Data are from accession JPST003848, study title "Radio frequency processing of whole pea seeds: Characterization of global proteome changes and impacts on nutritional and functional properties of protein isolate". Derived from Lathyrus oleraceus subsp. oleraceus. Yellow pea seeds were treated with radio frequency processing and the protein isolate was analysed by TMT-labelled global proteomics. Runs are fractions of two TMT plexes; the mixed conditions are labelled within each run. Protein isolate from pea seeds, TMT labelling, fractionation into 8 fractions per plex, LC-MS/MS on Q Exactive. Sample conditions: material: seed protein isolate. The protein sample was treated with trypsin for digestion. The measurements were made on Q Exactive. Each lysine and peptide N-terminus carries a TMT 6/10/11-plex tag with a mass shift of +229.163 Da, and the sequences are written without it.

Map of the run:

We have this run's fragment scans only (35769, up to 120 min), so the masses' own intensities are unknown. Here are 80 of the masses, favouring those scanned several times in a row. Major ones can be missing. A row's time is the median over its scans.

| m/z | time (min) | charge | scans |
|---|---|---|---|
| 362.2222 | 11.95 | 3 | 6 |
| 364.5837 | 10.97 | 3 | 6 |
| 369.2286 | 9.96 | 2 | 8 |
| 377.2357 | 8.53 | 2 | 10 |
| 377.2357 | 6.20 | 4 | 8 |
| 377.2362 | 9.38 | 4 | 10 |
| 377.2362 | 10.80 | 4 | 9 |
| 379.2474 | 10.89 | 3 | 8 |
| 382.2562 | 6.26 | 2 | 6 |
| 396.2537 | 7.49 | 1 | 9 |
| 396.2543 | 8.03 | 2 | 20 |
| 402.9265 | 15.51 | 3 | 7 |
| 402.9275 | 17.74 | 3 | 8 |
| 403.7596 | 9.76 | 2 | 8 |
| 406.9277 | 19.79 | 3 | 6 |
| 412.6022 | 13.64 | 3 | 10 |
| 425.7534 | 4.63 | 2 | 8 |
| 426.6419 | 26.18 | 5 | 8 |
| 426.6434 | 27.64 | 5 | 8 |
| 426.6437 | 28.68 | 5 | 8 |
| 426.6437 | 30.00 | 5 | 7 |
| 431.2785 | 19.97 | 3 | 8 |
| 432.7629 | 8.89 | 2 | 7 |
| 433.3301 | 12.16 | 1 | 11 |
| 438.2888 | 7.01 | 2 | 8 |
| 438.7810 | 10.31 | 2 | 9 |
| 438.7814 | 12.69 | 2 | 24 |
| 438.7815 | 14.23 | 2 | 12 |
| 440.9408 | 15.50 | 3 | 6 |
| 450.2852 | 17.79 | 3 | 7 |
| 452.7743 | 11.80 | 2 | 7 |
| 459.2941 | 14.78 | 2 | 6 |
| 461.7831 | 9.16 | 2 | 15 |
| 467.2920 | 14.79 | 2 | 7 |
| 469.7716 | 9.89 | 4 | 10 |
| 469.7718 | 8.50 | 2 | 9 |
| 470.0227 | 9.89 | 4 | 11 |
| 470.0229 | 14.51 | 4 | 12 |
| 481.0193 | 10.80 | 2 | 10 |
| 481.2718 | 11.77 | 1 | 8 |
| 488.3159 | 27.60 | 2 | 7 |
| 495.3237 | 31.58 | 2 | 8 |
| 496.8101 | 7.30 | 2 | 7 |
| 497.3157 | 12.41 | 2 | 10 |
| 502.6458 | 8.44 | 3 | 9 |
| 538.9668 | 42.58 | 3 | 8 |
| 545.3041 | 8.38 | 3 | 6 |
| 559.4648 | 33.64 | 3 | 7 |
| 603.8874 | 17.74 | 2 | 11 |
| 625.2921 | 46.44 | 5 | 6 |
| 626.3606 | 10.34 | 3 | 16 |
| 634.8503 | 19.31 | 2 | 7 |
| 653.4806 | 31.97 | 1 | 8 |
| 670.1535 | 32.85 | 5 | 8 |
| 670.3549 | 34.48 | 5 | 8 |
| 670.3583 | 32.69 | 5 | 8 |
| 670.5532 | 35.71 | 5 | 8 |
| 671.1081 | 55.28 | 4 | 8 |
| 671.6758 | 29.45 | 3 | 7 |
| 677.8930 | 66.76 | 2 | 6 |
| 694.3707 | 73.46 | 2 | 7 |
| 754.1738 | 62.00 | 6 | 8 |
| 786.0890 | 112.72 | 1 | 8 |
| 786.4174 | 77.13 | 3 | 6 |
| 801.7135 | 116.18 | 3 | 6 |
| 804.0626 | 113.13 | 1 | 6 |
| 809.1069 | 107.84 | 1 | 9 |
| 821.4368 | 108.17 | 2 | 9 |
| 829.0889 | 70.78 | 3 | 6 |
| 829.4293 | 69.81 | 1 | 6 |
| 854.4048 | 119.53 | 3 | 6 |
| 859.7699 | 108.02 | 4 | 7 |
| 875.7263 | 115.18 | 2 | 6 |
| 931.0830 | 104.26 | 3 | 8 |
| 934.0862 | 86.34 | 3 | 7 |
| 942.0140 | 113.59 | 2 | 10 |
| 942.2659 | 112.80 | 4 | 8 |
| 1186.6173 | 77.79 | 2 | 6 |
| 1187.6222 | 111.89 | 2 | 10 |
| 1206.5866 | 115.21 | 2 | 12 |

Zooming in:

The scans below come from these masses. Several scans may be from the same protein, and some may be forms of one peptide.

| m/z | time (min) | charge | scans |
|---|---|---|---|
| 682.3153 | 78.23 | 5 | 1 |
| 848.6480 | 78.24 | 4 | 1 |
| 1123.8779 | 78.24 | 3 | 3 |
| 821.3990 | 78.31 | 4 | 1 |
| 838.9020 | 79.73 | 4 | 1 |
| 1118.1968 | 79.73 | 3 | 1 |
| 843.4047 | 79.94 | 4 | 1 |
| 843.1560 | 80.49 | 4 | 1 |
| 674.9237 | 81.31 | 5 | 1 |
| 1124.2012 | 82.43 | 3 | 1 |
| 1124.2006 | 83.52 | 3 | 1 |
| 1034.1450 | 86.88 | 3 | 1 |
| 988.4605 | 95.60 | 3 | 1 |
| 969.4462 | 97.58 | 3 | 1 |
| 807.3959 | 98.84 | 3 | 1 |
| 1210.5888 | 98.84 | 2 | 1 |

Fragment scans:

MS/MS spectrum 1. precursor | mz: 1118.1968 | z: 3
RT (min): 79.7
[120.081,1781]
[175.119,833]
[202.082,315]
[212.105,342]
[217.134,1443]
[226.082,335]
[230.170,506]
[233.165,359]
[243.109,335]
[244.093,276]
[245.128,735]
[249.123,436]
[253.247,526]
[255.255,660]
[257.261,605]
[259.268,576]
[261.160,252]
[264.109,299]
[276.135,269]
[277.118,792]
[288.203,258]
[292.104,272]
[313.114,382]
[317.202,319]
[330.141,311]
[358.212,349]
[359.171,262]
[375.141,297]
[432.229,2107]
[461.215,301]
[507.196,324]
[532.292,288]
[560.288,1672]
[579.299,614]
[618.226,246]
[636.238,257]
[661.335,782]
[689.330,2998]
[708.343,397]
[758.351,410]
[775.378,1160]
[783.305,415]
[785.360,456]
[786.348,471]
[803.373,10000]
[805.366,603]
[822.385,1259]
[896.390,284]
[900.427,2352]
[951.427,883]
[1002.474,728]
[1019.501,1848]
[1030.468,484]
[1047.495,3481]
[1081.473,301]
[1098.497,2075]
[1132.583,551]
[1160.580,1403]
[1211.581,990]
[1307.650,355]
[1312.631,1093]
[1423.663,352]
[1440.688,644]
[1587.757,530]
What each peak is: {"y1": 175.119, "y2": 288.203, "y5": 579.299, "y6": 708.343, "y7": 822.385, "y8": 951.427, "y9": 1098.497, "y10": 1211.581, "y11": 1312.631, "y12": 1440.688, "y13": 1587.757, "b1": 317.202, "b2": 432.229, "b3": 560.288, "b4": 689.330, "b5": 803.373, "b6": 900.427, "b7": 1047.495, "b8": 1160.580, "b9": 1307.650, "y7-NH3": 805.366, "y9-NH3": 1081.473, "y12-NH3": 1423.663, "b5-H2O": 785.360, "b5-NH3": 786.348, "b7-NH3": 1030.468, "a3": 532.292, "a4": 661.335, "a5": 775.378, "a7": 1019.501, "a8": 1132.583, "internal-SN": 202.082, "internal-NP": 212.105, "internal-PF-CO": 217.134, "internal-FI-CO": 233.165, "internal-NQ": 243.109, "internal-DQ": 244.093, "internal-PF": 245.128, "internal-FE-CO": 249.123, "internal-FI": 261.160, "internal-QF": 276.135, "internal-FE": 277.118, "internal-N[Ammonia-loss]GH": 292.104, "internal-SNQ": 330.141, "internal-PFI": 358.212, "internal-NPF": 359.171, "Imm-F": 120.081, "cleaved tag": 230.170}
Call: SDQENPFIFESNQFQTLFENEN[Ammonia-loss]GHIR (0.65) or other (0.35)
Source protein: Cupin type-1 domain-containing protein (KIW84_056028, A0A9D4X1R0), if the peptide is right

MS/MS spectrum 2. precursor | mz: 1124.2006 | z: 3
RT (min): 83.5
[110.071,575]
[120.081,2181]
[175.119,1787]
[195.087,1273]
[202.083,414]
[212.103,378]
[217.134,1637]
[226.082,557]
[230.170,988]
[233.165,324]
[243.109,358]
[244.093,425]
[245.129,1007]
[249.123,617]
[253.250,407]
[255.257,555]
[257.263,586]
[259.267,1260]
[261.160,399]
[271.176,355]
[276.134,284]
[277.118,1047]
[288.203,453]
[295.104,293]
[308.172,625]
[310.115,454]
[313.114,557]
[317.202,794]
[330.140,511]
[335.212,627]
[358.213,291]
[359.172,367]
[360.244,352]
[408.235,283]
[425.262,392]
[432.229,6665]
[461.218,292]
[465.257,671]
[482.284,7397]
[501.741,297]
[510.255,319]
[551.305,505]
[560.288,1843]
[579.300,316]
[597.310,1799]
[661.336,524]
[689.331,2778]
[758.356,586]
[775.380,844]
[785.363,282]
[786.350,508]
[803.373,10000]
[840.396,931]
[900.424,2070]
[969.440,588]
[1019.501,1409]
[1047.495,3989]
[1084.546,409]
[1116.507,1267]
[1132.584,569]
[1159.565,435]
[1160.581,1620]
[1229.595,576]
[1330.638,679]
What each peak is: {"y1": 175.119, "y2": 288.203, "y3": 425.262, "y4": 482.284, "y5": 597.310, "y7": 840.396, "y8": 969.440, "y9": 1116.507, "y10": 1229.595, "y11": 1330.638, "b1": 317.202, "b2": 432.229, "b3": 560.288, "b4": 689.331, "b5": 803.373, "b6": 900.424, "b7": 1047.495, "b8": 1160.581, "y2-NH3": 271.176, "y3-NH3": 408.235, "y4-NH3": 465.257, "b5-H2O": 785.363, "b5-NH3": 786.350, "a4": 661.336, "a5": 775.380, "a7": 1019.501, "a8": 1132.584, "internal-GH": 195.087, "internal-SN": 202.083, "internal-NP": 212.103, "internal-PF-CO": 217.134, "internal-FI-CO": 233.165, "internal-NQ": 243.109, "internal-DQ": 244.093, "internal-PF": 245.129, "internal-FE-CO": 249.123, "internal-FI": 261.160, "internal-QF": 276.134, "internal-FE": 277.118, "internal-GHI": 308.172, "internal-N[Deamidated]GH": 310.115, "internal-SNQ": 330.140, "internal-PFI": 358.213, "internal-NPF": 359.172, "Imm-H": 110.071, "Imm-F": 120.081, "cleaved tag": 230.170}
Call: SDQENPFIFESNQFQTLFENEN[Deamidated]GHIR (0.99)
Source protein: Cupin type-1 domain-containing protein (KIW84_056028, A0A9D4X1R0)

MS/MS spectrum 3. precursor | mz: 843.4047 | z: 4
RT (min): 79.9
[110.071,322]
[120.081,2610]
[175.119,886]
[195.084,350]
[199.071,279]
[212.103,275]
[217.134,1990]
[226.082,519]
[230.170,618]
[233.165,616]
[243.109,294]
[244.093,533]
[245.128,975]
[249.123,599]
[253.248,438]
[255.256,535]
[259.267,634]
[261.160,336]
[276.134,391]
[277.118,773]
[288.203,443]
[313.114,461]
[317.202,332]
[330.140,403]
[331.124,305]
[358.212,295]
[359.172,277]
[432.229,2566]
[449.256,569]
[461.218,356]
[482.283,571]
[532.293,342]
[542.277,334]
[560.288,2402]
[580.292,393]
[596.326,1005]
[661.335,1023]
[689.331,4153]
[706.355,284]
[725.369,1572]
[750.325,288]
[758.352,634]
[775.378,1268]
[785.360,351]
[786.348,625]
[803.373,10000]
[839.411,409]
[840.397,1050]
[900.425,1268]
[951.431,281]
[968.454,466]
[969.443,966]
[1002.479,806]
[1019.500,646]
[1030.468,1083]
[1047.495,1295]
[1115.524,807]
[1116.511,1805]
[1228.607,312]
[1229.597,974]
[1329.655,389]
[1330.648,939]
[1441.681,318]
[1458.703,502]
The same neutral mass as scan 2, at another charge, but 4 min earlier. A modification may sit on another residue here, which would move the fragments between the two sites. Recurring here: that scan's y1, y2, y4, y7, y8, y9, y10 and y11.
What each peak is: {"y1": 175.119, "y2": 288.203, "y4": 482.283, "y5": 596.326, "y6": 725.369, "y7": 840.397, "y8": 969.443, "y9": 1116.511, "y10": 1229.597, "y11": 1330.648, "y12": 1458.703, "b1": 317.202, "b2": 432.229, "b3": 560.288, "b4": 689.331, "b5": 803.373, "b6": 900.425, "b7": 1047.495, "y8-H2O": 951.431, "y12-NH3": 1441.681, "b3-H2O": 542.277, "b5-H2O": 785.360, "b5-NH3": 786.348, "b7-NH3": 1030.468, "a3": 532.293, "a4": 661.335, "a5": 775.378, "a7": 1019.500, "internal-NP": 212.103, "internal-PF-CO": 217.134, "internal-FI-CO": 233.165, "internal-NQ": 243.109, "internal-DQ": 244.093, "internal-PF": 245.128, "internal-FE-CO": 249.123, "internal-FI": 261.160, "internal-QF": 276.134, "internal-FE": 277.118, "internal-ESN-H2O": 313.114, "internal-SNQ": 330.140, "internal-ESN": 331.124, "internal-PFI": 358.212, "internal-NPF": 359.172, "Imm-H": 110.071, "Imm-F": 120.081, "cleaved tag": 230.170}
Call: SDQENPFIFESNQFQTLFEN[Deamidated]ENGHIR (0.75) or SDQENPFIFESNQFQTLFENENGHIR at M+1 (0.10) or SDQENPFIFESNQFQ[Deamidated]TLFENENGHIR (0.10)
Source protein: Cupin type-1 domain-containing protein (KIW84_056028, A0A9D4X1R0)

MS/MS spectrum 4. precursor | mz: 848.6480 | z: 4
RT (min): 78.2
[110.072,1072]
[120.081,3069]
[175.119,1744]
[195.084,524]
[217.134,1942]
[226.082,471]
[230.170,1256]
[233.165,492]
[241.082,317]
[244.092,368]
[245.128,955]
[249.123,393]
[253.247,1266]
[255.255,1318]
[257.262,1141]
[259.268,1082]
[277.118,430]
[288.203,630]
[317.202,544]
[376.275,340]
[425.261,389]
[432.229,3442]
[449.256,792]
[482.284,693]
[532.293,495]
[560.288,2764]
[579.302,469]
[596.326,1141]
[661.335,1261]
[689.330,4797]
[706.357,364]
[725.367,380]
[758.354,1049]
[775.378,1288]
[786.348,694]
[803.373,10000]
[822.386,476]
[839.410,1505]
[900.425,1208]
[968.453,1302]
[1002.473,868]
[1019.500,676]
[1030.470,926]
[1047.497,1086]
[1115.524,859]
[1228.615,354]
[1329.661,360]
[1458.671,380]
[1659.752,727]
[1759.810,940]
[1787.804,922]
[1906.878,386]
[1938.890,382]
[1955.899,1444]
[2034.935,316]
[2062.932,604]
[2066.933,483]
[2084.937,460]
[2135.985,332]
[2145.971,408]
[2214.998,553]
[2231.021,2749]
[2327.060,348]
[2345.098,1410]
Compared with scan 2, this peptide measures about 20.98 Da heavier. Recurring here: that scan's b4, b5, b6, b7, y1, y2, y3 and y4.
What each peak is: {"y1": 175.119, "y2": 288.203, "y3": 425.261, "y4": 482.284, "y5": 596.326, "y6": 725.367, "y7": 839.410, "y8": 968.453, "y9": 1115.524, "y10": 1228.615, "y11": 1329.661, "y17": 2084.937, "y19": 2345.098, "b1": 317.202, "b2": 432.229, "b3": 560.288, "b4": 689.330, "b5": 803.373, "b6": 900.425, "b7": 1047.497, "b10": 1458.671, "b12": 1659.752, "b13": 1787.804, "b15": 2062.932, "y5-NH3": 579.302, "y7-NH3": 822.386, "y17-H2O": 2066.933, "y18-NH3": 2214.998, "b5-NH3": 786.348, "b7-NH3": 1030.470, "b16-H2O": 2145.971, "a3": 532.293, "a4": 661.335, "a5": 775.378, "a7": 1019.500, "a13": 1759.810, "a15": 2034.935, "internal-PF-CO": 217.134, "internal-DQ": 244.092, "internal-PF": 245.128, "internal-FE-CO": 249.123, "internal-FE": 277.118, "Imm-H": 110.072, "Imm-F": 120.081, "cleaved tag": 230.170}
Call: SDQENPFIFESNQFQTLFENENGHIR plus a sodium ion in place of a proton (+21.982 Da), site not determined (0.90)
Source protein: Cupin type-1 domain-containing protein (KIW84_056028, A0A9D4X1R0)

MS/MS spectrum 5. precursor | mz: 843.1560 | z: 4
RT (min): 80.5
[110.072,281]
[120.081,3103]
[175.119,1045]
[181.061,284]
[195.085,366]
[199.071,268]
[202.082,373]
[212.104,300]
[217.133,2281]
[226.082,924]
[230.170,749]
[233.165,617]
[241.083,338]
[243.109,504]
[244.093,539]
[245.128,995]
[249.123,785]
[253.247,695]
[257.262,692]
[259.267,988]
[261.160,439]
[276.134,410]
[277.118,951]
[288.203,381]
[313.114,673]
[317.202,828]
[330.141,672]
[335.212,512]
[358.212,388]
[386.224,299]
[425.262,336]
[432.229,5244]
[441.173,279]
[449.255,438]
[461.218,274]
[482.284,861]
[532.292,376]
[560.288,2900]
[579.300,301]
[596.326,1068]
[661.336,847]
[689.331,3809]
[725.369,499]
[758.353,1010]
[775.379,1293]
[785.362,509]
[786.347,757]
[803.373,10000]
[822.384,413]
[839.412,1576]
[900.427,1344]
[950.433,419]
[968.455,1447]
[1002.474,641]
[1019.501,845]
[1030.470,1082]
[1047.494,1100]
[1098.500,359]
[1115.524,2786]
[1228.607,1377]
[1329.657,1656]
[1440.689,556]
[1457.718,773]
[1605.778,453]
Relative to scan 2, this peptide measures about 0.99 Da lighter. Shared peaks include scan 2's b4, b5, b6, b7, y1, y2, y3 and y4. Moved by the same mass: scan 2's y5 to 596.326, y7 to 839.412, y8 to 968.455, y9 to 1115.524, y10 to 1228.607.
What each peak is: {"y1": 175.119, "y2": 288.203, "y3": 425.262, "y4": 482.284, "y5": 596.326, "y6": 725.369, "y7": 839.412, "y8": 968.455, "y9": 1115.524, "y10": 1228.607, "y11": 1329.657, "y12": 1457.718, "b1": 317.202, "b2": 432.229, "b3": 560.288, "b4": 689.331, "b5": 803.373, "b6": 900.427, "b7": 1047.494, "y5-NH3": 579.300, "y7-NH3": 822.384, "y9-NH3": 1098.500, "y12-NH3": 1440.689, "b5-H2O": 785.362, "b5-NH3": 786.347, "b7-NH3": 1030.470, "a3": 532.292, "a4": 661.336, "a5": 775.379, "a7": 1019.501, "internal-SN": 202.082, "internal-NP": 212.104, "internal-PF-CO": 217.133, "internal-FI-CO": 233.165, "internal-NQ": 243.109, "internal-DQ": 244.093, "internal-PF": 245.128, "internal-FE-CO": 249.123, "internal-FI": 261.160, "internal-QF": 276.134, "internal-FE": 277.118, "internal-SNQ": 330.141, "internal-PFI": 358.212, "Imm-H": 110.072, "Imm-F": 120.081, "cleaved tag": 230.170}
Call: SDQENPFIFESNQFQTLFENENGHIR (0.99)
Source protein: Cupin type-1 domain-containing protein (KIW84_056028, A0A9D4X1R0)

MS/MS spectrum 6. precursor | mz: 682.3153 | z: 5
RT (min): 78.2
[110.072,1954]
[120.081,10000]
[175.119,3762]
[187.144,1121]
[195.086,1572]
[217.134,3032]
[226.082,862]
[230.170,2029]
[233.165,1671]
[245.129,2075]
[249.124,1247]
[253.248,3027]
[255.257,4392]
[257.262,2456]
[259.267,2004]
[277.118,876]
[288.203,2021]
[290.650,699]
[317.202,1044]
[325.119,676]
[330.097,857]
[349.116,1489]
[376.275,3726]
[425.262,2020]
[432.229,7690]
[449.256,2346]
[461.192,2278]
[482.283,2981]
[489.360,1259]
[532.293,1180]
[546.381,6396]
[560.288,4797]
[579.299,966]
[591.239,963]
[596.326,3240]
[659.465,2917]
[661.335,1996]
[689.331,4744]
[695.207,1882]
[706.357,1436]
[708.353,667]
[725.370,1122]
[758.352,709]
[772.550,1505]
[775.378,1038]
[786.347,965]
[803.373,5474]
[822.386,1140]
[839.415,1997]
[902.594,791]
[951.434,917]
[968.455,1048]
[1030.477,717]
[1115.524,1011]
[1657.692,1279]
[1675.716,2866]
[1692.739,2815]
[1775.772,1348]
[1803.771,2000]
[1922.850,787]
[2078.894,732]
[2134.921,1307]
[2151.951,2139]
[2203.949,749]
Against scan 5, this peptide measures about 37.95 Da heavier. The peaks in common include that scan's y2, y3, y4, y5, y6, y7, y8 and y9.
What each peak is: {"y1": 175.119, "y2": 288.203, "y3": 425.262, "y4": 482.283, "y5": 596.326, "y6": 725.370, "y7": 839.415, "y8": 968.455, "y9": 1115.524, "b1": 317.202, "b2": 432.229, "b3": 560.288, "b4": 689.331, "b5": 803.373, "b12": 1675.716, "b13": 1803.771, "b15": 2078.894, "y5-NH3": 579.299, "y7-NH3": 822.386, "y8-NH3": 951.434, "b5-NH3": 786.347, "b7-NH3": 1030.477, "b12-H2O": 1657.692, "a3": 532.293, "a4": 661.335, "a5": 775.378, "a13": 1775.772, "internal-GH": 195.086, "internal-PF-CO": 217.134, "internal-PF": 245.129, "internal-FE-CO": 249.124, "internal-FE": 277.118, "Imm-H": 110.072, "Imm-F": 120.081, "cleaved tag": 230.170}
Call: SDQENPFIFESNQFQTLFENENGHIR + a calcium ion in place of two protons (+37.947 Da) (site open) (0.90)
Source protein: Cupin type-1 domain-containing protein (KIW84_056028, A0A9D4X1R0)

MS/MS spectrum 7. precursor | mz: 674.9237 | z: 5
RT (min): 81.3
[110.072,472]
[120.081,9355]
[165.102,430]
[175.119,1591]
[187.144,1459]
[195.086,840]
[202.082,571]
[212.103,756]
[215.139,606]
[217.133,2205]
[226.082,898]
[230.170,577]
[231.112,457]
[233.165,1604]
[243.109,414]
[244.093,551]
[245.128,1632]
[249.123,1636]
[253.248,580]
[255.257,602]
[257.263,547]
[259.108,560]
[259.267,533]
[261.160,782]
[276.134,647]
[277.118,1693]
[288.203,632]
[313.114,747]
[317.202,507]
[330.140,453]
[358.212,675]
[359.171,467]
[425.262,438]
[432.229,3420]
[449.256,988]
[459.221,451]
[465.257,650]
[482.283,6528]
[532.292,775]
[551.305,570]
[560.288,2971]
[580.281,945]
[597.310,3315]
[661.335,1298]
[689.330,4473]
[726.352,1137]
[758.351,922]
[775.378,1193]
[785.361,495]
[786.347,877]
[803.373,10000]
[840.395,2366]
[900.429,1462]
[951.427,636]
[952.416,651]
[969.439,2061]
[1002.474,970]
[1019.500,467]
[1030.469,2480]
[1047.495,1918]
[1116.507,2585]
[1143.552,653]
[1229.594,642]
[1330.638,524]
The same neutral mass as scan 2, at another charge, but 2 min earlier. Recurring here: that scan's y3, y4, y5, y7, y8, y9, y10 and y11.
What each peak is: {"y1": 175.119, "y2": 288.203, "y3": 425.262, "y4": 482.283, "y5": 597.310, "y6": 726.352, "y7": 840.395, "y8": 969.439, "y9": 1116.507, "y10": 1229.594, "y11": 1330.638, "b1": 317.202, "b2": 432.229, "b3": 560.288, "b4": 689.330, "b5": 803.373, "b6": 900.429, "b7": 1047.495, "y4-NH3": 465.257, "y5-NH3": 580.281, "y8-H2O": 951.427, "y8-NH3": 952.416, "b5-H2O": 785.361, "b5-NH3": 786.347, "b7-NH3": 1030.469, "b8-NH3": 1143.552, "a3": 532.292, "a4": 661.335, "a5": 775.378, "a7": 1019.500, "internal-TL-CO": 187.144, "internal-GH": 195.086, "internal-SN": 202.082, "internal-NP": 212.103, "internal-TL": 215.139, "internal-PF-CO": 217.133, "internal-FI-CO": 233.165, "internal-NQ": 243.109, "internal-DQ": 244.093, "internal-PF": 245.128, "internal-FE-CO": 249.123, "internal-FE-H2O": 259.108, "internal-FI": 261.160, "internal-QF": 276.134, "internal-FE": 277.118, "internal-SNQ": 330.140, "internal-PFI": 358.212, "internal-NPF": 359.171, "Imm-H": 110.072, "Imm-F": 120.081, "cleaved tag": 230.170}
Call: SDQENPFIFESNQFQTLFENEN[Deamidated]GHIR (0.99)
Source protein: Cupin type-1 domain-containing protein (KIW84_056028, A0A9D4X1R0)

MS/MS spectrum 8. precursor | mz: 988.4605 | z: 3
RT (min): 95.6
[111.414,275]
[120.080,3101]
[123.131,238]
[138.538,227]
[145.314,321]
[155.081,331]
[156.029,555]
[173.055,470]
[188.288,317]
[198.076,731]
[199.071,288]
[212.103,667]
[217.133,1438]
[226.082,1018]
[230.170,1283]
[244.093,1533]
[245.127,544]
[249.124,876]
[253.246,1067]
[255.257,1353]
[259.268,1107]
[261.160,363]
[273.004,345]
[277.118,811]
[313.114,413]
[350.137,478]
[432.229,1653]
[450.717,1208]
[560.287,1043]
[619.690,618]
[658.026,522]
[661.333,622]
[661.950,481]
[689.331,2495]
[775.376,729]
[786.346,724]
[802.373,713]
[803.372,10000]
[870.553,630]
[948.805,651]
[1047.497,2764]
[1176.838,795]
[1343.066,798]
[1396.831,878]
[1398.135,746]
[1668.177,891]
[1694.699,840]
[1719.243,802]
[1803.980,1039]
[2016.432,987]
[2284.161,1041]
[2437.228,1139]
Relative to scan 5, this peptide measures about 406.24 Da lighter. Shared peaks include that scan's b2, b3, b4, b5 and b7.
What each peak is: {"b2": 432.229, "b3": 560.287, "b4": 689.331, "b5": 803.372, "b7": 1047.497, "y2-NH3": 173.055, "b5-NH3": 786.346, "a4": 661.333, "a5": 775.376, "internal-NP": 212.103, "internal-PF-CO": 217.133, "internal-DQ": 244.093, "internal-PF": 245.127, "internal-FE-CO": 249.124, "internal-FI": 261.160, "internal-FE": 277.118, "Imm-F": 120.080, "cleaved tag": 230.170}
Call: SDQENPFIFESNQFQTLFENENG (0.60) or other (0.40)
Source protein: Cupin type-1 domain-containing protein (KIW84_056028, A0A9D4X1R0), if the peptide is right

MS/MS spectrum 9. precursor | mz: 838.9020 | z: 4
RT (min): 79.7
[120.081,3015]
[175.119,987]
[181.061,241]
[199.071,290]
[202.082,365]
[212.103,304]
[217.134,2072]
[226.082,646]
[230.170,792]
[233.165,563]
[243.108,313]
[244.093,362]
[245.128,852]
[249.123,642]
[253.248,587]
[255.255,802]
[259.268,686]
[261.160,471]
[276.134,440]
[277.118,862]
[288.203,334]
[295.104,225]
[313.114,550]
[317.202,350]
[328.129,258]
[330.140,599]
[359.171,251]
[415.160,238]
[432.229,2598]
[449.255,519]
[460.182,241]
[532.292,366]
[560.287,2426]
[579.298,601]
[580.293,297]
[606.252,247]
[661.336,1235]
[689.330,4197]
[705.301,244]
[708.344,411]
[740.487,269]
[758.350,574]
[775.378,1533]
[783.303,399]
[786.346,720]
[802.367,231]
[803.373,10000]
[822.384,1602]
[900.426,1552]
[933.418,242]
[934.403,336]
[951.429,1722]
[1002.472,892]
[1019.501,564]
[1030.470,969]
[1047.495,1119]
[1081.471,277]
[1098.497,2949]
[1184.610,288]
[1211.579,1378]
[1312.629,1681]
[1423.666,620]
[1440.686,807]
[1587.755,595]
Against scan 5, the neutral mass is about 17.02 Da lighter. Shared peaks include scan 5's b2, b3, b4, b5, b6, b7, y1 and y2. Shifted by that mass: scan 5's y5 to 579.298, y6 to 708.344, y7 to 822.384, y8 to 951.429, y9 to 1098.497.
What each peak is: {"y1": 175.119, "y2": 288.203, "y5": 579.298, "y6": 708.344, "y7": 822.384, "y8": 951.429, "y9": 1098.497, "y10": 1211.579, "y11": 1312.629, "y12": 1440.686, "y13": 1587.755, "b1": 317.202, "b2": 432.229, "b3": 560.287, "b4": 689.330, "b5": 803.373, "b6": 900.426, "b7": 1047.495, "y8-H2O": 933.418, "y8-NH3": 934.403, "y9-NH3": 1081.471, "y12-NH3": 1423.666, "b5-NH3": 786.346, "b7-NH3": 1030.470, "a3": 532.292, "a4": 661.336, "a5": 775.378, "a7": 1019.501, "internal-SN": 202.082, "internal-NP": 212.103, "internal-PF-CO": 217.134, "internal-FI-CO": 233.165, "internal-NQ": 243.108, "internal-DQ": 244.093, "internal-PF": 245.128, "internal-FE-CO": 249.123, "internal-FI": 261.160, "internal-QF": 276.134, "internal-FE": 277.118, "internal-SNQ": 330.140, "internal-NPF": 359.171, "Imm-F": 120.081, "cleaved tag": 230.170}
Call: SDQENPFIFESNQFQTLFENEN[Ammonia-loss]GHIR (0.65) or other (0.35)
Source protein: Cupin type-1 domain-containing protein (KIW84_056028, A0A9D4X1R0), if the peptide is right

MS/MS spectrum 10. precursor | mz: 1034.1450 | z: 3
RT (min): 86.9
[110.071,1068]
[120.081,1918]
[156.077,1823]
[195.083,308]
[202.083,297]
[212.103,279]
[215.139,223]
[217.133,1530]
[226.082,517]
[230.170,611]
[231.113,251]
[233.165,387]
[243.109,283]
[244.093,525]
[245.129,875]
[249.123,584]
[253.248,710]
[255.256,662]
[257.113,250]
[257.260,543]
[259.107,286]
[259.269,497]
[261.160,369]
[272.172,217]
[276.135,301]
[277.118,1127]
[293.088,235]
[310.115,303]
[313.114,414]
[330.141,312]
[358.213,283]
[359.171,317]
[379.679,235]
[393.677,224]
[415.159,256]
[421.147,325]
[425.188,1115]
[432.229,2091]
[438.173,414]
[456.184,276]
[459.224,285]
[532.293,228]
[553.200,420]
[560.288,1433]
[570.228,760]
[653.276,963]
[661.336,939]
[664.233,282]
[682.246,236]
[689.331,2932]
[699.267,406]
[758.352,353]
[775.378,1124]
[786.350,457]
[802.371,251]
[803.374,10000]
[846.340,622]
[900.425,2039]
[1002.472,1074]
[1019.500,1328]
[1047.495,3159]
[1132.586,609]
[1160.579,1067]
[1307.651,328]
Against scan 5, the neutral mass is about 269.18 Da lighter. Recurring here: that scan's b2, b3, b4, b5, b6 and b7. Moved by the same mass: that scan's y3 to 156.077 (y1 here), y6 to 456.184 (y4 here), y7 to 570.228 (y5 here), y8 to 699.267 (y6 here), y9 to 846.340 (y7 here).
What each peak is: {"y1": 156.077, "y4": 456.184, "y5": 570.228, "y6": 699.267, "y7": 846.340, "b2": 432.229, "b3": 560.288, "b4": 689.331, "b5": 803.374, "b6": 900.425, "b7": 1047.495, "b8": 1160.579, "b9": 1307.651, "y3-NH3": 310.115, "y4-H2O": 438.173, "y5-NH3": 553.200, "y6-NH3": 682.246, "y7-NH3 2+": 415.159, "b5-NH3": 786.350, "a3": 532.293, "a4": 661.336, "a5": 775.378, "a7": 1019.500, "a8": 1132.586, "internal-SN": 202.083, "internal-NP": 212.103, "internal-TL": 215.139, "internal-PF-CO": 217.133, "internal-FI-CO": 233.165, "internal-NQ": 243.109, "internal-DQ": 244.093, "internal-PF": 245.129, "internal-FE-CO": 249.123, "internal-FE-H2O": 259.107, "internal-FI": 261.160, "internal-QF": 276.135, "internal-FE": 277.118, "internal-SNQ": 330.141, "internal-PFI": 358.213, "internal-NPF": 359.171, "Imm-H": 110.071, "Imm-F": 120.081, "cleaved tag": 230.170}
Call: SDQENPFIFESNQFQTLFENENGH (0.99)
Source protein: Cupin type-1 domain-containing protein (KIW84_056028, A0A9D4X1R0)

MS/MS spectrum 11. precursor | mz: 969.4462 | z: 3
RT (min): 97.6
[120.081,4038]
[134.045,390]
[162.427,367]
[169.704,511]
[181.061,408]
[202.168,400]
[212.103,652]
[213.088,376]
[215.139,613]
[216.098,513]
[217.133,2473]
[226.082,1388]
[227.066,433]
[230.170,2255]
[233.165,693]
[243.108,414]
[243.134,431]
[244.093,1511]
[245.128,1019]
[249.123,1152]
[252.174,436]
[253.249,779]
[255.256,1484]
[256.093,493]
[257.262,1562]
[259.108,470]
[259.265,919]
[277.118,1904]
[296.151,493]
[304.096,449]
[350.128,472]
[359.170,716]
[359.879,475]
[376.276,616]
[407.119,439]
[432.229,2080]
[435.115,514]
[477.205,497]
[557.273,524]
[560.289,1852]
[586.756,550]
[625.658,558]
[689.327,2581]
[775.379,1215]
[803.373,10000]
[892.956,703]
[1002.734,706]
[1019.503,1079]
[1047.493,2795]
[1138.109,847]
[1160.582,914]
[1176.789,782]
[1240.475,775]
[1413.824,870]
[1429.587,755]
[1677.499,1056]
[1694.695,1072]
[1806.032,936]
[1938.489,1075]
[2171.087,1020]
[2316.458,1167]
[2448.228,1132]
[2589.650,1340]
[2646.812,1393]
Relative to scan 10, this peptide measures about 194.10 Da lighter. The peaks in common include that scan's b2, b3, b4, b5, b7 and b8.
What each peak is: {"b2": 432.229, "b3": 560.289, "b4": 689.327, "b5": 803.373, "b7": 1047.493, "b8": 1160.582, "y2-H2O": 244.093, "a5": 775.379, "a7": 1019.503, "internal-NPF": 359.170, "Imm-F": 120.081, "cleaved tag": 230.170}
Call: SDQENPFIFESNQFQTLFENEN (0.90)
Source protein: Cupin type-1 domain-containing protein (KIW84_056028, A0A9D4X1R0)

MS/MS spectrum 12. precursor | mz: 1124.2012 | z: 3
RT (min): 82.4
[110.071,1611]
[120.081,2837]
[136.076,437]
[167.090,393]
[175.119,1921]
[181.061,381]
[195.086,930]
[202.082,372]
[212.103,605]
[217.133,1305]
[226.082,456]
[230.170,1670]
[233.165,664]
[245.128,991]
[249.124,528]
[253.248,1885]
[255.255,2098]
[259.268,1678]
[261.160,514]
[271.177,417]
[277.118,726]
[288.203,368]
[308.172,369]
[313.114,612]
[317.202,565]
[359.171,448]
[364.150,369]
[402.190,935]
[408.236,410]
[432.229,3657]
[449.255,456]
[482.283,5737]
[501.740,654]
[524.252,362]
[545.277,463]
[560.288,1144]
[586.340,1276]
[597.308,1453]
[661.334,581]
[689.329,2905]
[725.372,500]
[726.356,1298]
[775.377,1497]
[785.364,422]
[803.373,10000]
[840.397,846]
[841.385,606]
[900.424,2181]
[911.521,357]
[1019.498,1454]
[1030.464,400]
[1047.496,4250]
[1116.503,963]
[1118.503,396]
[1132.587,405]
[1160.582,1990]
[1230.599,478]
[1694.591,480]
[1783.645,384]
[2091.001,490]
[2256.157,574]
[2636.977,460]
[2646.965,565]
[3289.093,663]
Same neutral mass as scan 7, at another charge. Shared peaks include that scan's b7, y1, y2, y4, y5, y6, y7 and y9.
What each peak is: {"y1": 175.119, "y2": 288.203, "y4": 482.283, "y5": 597.308, "y6": 726.356, "y7": 840.397, "y9": 1116.503, "b1": 317.202, "b2": 432.229, "b3": 560.288, "b4": 689.329, "b5": 803.373, "b6": 900.424, "b7": 1047.496, "b8": 1160.582, "y2-NH3": 271.177, "y3-NH3": 408.236, "b5-H2O": 785.364, "b7-NH3": 1030.464, "a4": 661.334, "a5": 775.377, "a7": 1019.498, "a8": 1132.587, "internal-GH": 195.086, "internal-SN": 202.082, "internal-NP": 212.103, "internal-PF-CO": 217.133, "internal-FI-CO": 233.165, "internal-PF": 245.128, "internal-FE-CO": 249.124, "internal-FI": 261.160, "internal-FE": 277.118, "internal-GHI": 308.172, "internal-NPF": 359.171, "internal-FES": 364.150, "Imm-H": 110.071, "Imm-F": 120.081, "cleaved tag": 230.170}
Call: SDQENPFIFESNQFQTLFENEN[Deamidated]GHIR (0.99)
Source protein: Cupin type-1 domain-containing protein (KIW84_056028, A0A9D4X1R0)

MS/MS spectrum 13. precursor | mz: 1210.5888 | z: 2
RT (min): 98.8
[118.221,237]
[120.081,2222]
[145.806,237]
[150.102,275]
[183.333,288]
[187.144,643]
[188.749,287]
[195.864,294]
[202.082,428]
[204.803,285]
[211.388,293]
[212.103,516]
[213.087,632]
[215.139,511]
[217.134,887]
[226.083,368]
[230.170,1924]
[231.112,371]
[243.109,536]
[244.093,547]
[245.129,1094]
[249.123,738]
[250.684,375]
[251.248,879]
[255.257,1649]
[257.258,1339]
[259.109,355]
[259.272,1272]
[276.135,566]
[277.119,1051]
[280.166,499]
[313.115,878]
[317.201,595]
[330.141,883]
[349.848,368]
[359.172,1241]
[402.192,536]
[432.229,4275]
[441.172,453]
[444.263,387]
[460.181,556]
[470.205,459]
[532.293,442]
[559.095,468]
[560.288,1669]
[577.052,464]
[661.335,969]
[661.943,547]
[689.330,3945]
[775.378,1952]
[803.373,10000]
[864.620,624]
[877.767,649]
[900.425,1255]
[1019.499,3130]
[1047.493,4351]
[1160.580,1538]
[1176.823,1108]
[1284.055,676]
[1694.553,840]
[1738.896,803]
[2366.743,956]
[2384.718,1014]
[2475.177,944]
Against scan 11, this peptide measures about 486.15 Da lighter. Recurring here: scan 11's b2, b3, b4, b5, b7 and b8.
What each peak is: {"b1": 317.201, "b2": 432.229, "b3": 560.288, "b4": 689.330, "b5": 803.373, "b6": 900.425, "b7": 1047.493, "b8": 1160.580, "a3": 532.293, "a4": 661.335, "a5": 775.378, "a7": 1019.499, "internal-TL-CO": 187.144, "internal-SN": 202.082, "internal-NP": 212.103, "internal-TL": 215.139, "internal-PF-CO": 217.134, "internal-NQ": 243.109, "internal-DQ": 244.093, "internal-PF": 245.129, "internal-FE-CO": 249.123, "internal-FE-H2O": 259.109, "internal-QF": 276.135, "internal-FE": 277.119, "internal-SNQ": 330.141, "internal-NPF": 359.172, "Imm-F": 120.081, "cleaved tag": 230.170}
Call: SDQENPFIFESNQFQTLF (0.85) or other (0.15)
Source protein: Cupin type-1 domain-containing protein (KIW84_056028, A0A9D4X1R0)

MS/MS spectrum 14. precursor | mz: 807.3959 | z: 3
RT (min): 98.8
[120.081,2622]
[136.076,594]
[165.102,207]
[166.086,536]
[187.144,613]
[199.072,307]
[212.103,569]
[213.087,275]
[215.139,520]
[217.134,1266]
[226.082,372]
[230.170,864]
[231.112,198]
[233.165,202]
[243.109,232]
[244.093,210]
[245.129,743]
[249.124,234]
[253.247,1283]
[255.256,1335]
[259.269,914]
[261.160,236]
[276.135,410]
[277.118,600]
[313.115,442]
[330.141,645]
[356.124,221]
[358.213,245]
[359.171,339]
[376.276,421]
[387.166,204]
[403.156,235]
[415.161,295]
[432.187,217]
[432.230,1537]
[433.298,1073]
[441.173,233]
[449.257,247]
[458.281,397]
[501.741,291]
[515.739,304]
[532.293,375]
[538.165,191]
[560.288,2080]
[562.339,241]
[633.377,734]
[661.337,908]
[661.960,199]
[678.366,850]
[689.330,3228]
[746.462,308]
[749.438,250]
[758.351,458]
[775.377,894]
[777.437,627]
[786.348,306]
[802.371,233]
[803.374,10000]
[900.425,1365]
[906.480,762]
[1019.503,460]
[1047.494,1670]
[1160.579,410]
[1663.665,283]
The same neutral mass as scan 13, at another charge and at about the same time. Recurring here: that scan's b2, b3, b4, b5, b6, b7 and b8.
What each peak is: {"y1": 166.086, "b2": 432.230, "b3": 560.288, "b4": 689.330, "b5": 803.374, "b6": 900.425, "b7": 1047.494, "b8": 1160.579, "y2-H2O": 261.160, "b5-NH3": 786.348, "a3": 532.293, "a4": 661.337, "a5": 775.377, "a7": 1019.503, "internal-TL-CO": 187.144, "internal-NP": 212.103, "internal-TL": 215.139, "internal-PF-CO": 217.134, "internal-NQ": 243.109, "internal-DQ": 244.093, "internal-PF": 245.129, "internal-FE-CO": 249.124, "internal-QF": 276.135, "internal-FE": 277.118, "internal-SNQ": 330.141, "internal-PFI": 358.213, "internal-NPF": 359.171, "Imm-F": 120.081, "cleaved tag": 230.170}
Call: SDQENPFIFESNQFQTLF (0.90)
Source protein: Cupin type-1 domain-containing protein (KIW84_056028, A0A9D4X1R0)

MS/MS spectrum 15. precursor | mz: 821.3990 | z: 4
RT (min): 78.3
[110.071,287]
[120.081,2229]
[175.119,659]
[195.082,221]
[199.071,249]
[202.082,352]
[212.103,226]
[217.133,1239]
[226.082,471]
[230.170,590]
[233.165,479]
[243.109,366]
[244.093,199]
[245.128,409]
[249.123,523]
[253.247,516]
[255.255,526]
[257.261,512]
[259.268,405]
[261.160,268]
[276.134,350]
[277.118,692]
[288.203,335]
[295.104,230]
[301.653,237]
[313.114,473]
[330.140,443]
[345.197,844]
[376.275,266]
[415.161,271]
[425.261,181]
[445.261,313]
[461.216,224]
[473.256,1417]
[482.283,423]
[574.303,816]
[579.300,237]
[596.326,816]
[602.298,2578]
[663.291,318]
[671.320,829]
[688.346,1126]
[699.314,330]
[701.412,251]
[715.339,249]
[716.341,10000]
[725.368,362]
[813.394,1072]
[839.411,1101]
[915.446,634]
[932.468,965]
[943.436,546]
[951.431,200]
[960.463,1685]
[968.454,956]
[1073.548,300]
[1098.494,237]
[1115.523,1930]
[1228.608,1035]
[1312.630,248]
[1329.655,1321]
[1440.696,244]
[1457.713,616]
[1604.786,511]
Relative to scan 5, the neutral mass is about 87.03 Da lighter. The peaks in common include scan 5's y5, y6, y7, y8, y9, y10, y11 and y12. Shifted by that mass: scan 5's b2 to 345.197 (b1 here), b3 to 473.256 (b2 here), b4 to 602.298 (b3 here), b5 to 716.341 (b4 here), b6 to 813.394 (b5 here).
What each peak is: {"y1": 175.119, "y2": 288.203, "y3": 425.261, "y4": 482.283, "y5": 596.326, "y6": 725.368, "y7": 839.411, "y8": 968.454, "y9": 1115.523, "y10": 1228.608, "y11": 1329.655, "y12": 1457.713, "y13": 1604.786, "b1": 345.197, "b2": 473.256, "b3": 602.298, "b4": 716.341, "b5": 813.394, "b6": 960.463, "b7": 1073.548, "y5-NH3": 579.300, "y8-NH3": 951.431, "y9-NH3": 1098.494, "y11-NH3": 1312.630, "y12-NH3": 1440.696, "b4-NH3": 699.314, "b6-NH3": 943.436, "a2": 445.261, "a3": 574.303, "a4": 688.346, "a6": 932.468, "internal-SN": 202.082, "internal-NP": 212.103, "internal-PF-CO": 217.133, "internal-EN-H2O": 226.082, "internal-FI-CO": 233.165, "internal-NQ": 243.109, "internal-EN": 244.093, "internal-PF": 245.128, "internal-FE-CO": 249.123, "internal-FI": 261.160, "internal-QF": 276.134, "internal-FE": 277.118, "internal-SNQ": 330.140, "Imm-H": 110.071, "Imm-F": 120.081, "cleaved tag": 230.170}
Call: DQENPFIFESNQFQTLFENENGHIR (0.99)
Source protein: Cupin type-1 domain-containing protein (KIW84_056028, A0A9D4X1R0)

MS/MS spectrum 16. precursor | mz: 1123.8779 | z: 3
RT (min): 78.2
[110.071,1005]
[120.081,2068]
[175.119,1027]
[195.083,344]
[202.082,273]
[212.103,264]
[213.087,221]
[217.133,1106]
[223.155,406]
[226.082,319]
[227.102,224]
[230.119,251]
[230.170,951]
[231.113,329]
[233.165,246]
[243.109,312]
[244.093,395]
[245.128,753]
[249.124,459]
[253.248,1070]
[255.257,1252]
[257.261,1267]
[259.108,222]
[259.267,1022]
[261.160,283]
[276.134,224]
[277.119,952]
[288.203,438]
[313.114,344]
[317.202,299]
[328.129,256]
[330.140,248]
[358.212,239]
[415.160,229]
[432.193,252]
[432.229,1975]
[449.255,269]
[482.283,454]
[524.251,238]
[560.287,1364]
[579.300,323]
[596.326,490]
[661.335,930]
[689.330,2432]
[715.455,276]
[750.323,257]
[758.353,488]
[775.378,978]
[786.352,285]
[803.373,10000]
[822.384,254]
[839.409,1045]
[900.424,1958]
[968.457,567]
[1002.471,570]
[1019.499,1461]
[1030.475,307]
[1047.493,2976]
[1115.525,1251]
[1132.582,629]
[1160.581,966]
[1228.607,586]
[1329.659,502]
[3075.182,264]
The same neutral mass as scan 5, at another charge, but 2 min earlier. Recurring here: that scan's y2, y4, y5, y7, y8, y9, y10 and y11.
What each peak is: {"y1": 175.119, "y2": 288.203, "y4": 482.283, "y5": 596.326, "y7": 839.409, "y8": 968.457, "y9": 1115.525, "y10": 1228.607, "y11": 1329.659, "b1": 317.202, "b2": 432.229, "b3": 560.287, "b4": 689.330, "b5": 803.373, "b6": 900.424, "b7": 1047.493, "b8": 1160.581, "y5-NH3": 579.300, "y7-NH3": 822.384, "b5-NH3": 786.352, "b7-NH3": 1030.475, "a4": 661.335, "a5": 775.378, "a7": 1019.499, "a8": 1132.582, "internal-SN": 202.082, "internal-NP": 212.103, "internal-PF-CO": 217.133, "internal-FI-CO": 233.165, "internal-NQ": 243.109, "internal-DQ": 244.093, "internal-PF": 245.128, "internal-FE-CO": 249.124, "internal-FE-H2O": 259.108, "internal-FI": 261.160, "internal-QF": 276.134, "internal-FE": 277.119, "internal-SNQ": 330.140, "internal-PFI": 358.212, "internal-NENG": 415.160, "Imm-H": 110.071, "Imm-F": 120.081, "cleaved tag": 230.170}
Call: SDQENPFIFESNQFQTLFENENGHIR (0.90)
Source protein: Cupin type-1 domain-containing protein (KIW84_056028, A0A9D4X1R0)

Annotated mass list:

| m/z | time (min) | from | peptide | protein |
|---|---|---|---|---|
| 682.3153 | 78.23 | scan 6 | SDQENPFIFESNQFQTLFENENGHIR, carrying a calcium ion in place of two protons (+37.947 Da) at an undetermined site | Cupin type-1 domain-containing protein (A0A9D4X1R0) |
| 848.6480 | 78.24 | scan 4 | SDQENPFIFESNQFQTLFENENGHIR plus a sodium ion in place of a proton (+21.982 Da), site not determined | Cupin type-1 domain-containing protein (A0A9D4X1R0) |
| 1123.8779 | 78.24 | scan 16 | SDQENPFIFESNQFQTLFENENGHIR | Cupin type-1 domain-containing protein (A0A9D4X1R0) |
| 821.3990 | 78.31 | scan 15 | DQENPFIFESNQFQTLFENENGHIR | Cupin type-1 domain-containing protein (A0A9D4X1R0) |
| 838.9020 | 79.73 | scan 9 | SDQENPFIFESNQFQTLFENEN[Ammonia-loss]GHIR (uncertain) | Cupin type-1 domain-containing protein (A0A9D4X1R0), if the peptide is right |
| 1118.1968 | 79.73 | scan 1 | SDQENPFIFESNQFQTLFENEN[Ammonia-loss]GHIR (uncertain) | Cupin type-1 domain-containing protein (A0A9D4X1R0), if the peptide is right |
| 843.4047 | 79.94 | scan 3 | SDQENPFIFESNQFQTLFEN[Deamidated]ENGHIR (modification uncertain) | Cupin type-1 domain-containing protein (A0A9D4X1R0) |
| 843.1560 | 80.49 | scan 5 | SDQENPFIFESNQFQTLFENENGHIR | Cupin type-1 domain-containing protein (A0A9D4X1R0) |
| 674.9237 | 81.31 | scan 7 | SDQENPFIFESNQFQTLFENEN[Deamidated]GHIR | Cupin type-1 domain-containing protein (A0A9D4X1R0) |
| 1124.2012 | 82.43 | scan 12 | SDQENPFIFESNQFQTLFENEN[Deamidated]GHIR | Cupin type-1 domain-containing protein (A0A9D4X1R0) |
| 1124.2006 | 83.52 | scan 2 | SDQENPFIFESNQFQTLFENEN[Deamidated]GHIR | Cupin type-1 domain-containing protein (A0A9D4X1R0) |
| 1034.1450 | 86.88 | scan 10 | SDQENPFIFESNQFQTLFENENGH | Cupin type-1 domain-containing protein (A0A9D4X1R0) |
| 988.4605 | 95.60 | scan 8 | SDQENPFIFESNQFQTLFENENG (uncertain) | Cupin type-1 domain-containing protein (A0A9D4X1R0), if the peptide is right |
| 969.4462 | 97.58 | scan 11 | SDQENPFIFESNQFQTLFENEN | Cupin type-1 domain-containing protein (A0A9D4X1R0) |
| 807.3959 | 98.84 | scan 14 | SDQENPFIFESNQFQTLF | Cupin type-1 domain-containing protein (A0A9D4X1R0) |
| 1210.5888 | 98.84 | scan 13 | SDQENPFIFESNQFQTLF | Cupin type-1 domain-containing protein (A0A9D4X1R0) |

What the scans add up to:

- Scans 2, 3, 4, 5, 6, 7, 10, 11, 12, 13, 14, 15 and 16: 5 peptides of Cupin type-1 domain-containing protein (KIW84_056028, A0A9D4X1R0). These scans cover residues 30-55 of its 463 residues. Scans 1, 8 and 9 may belong here too.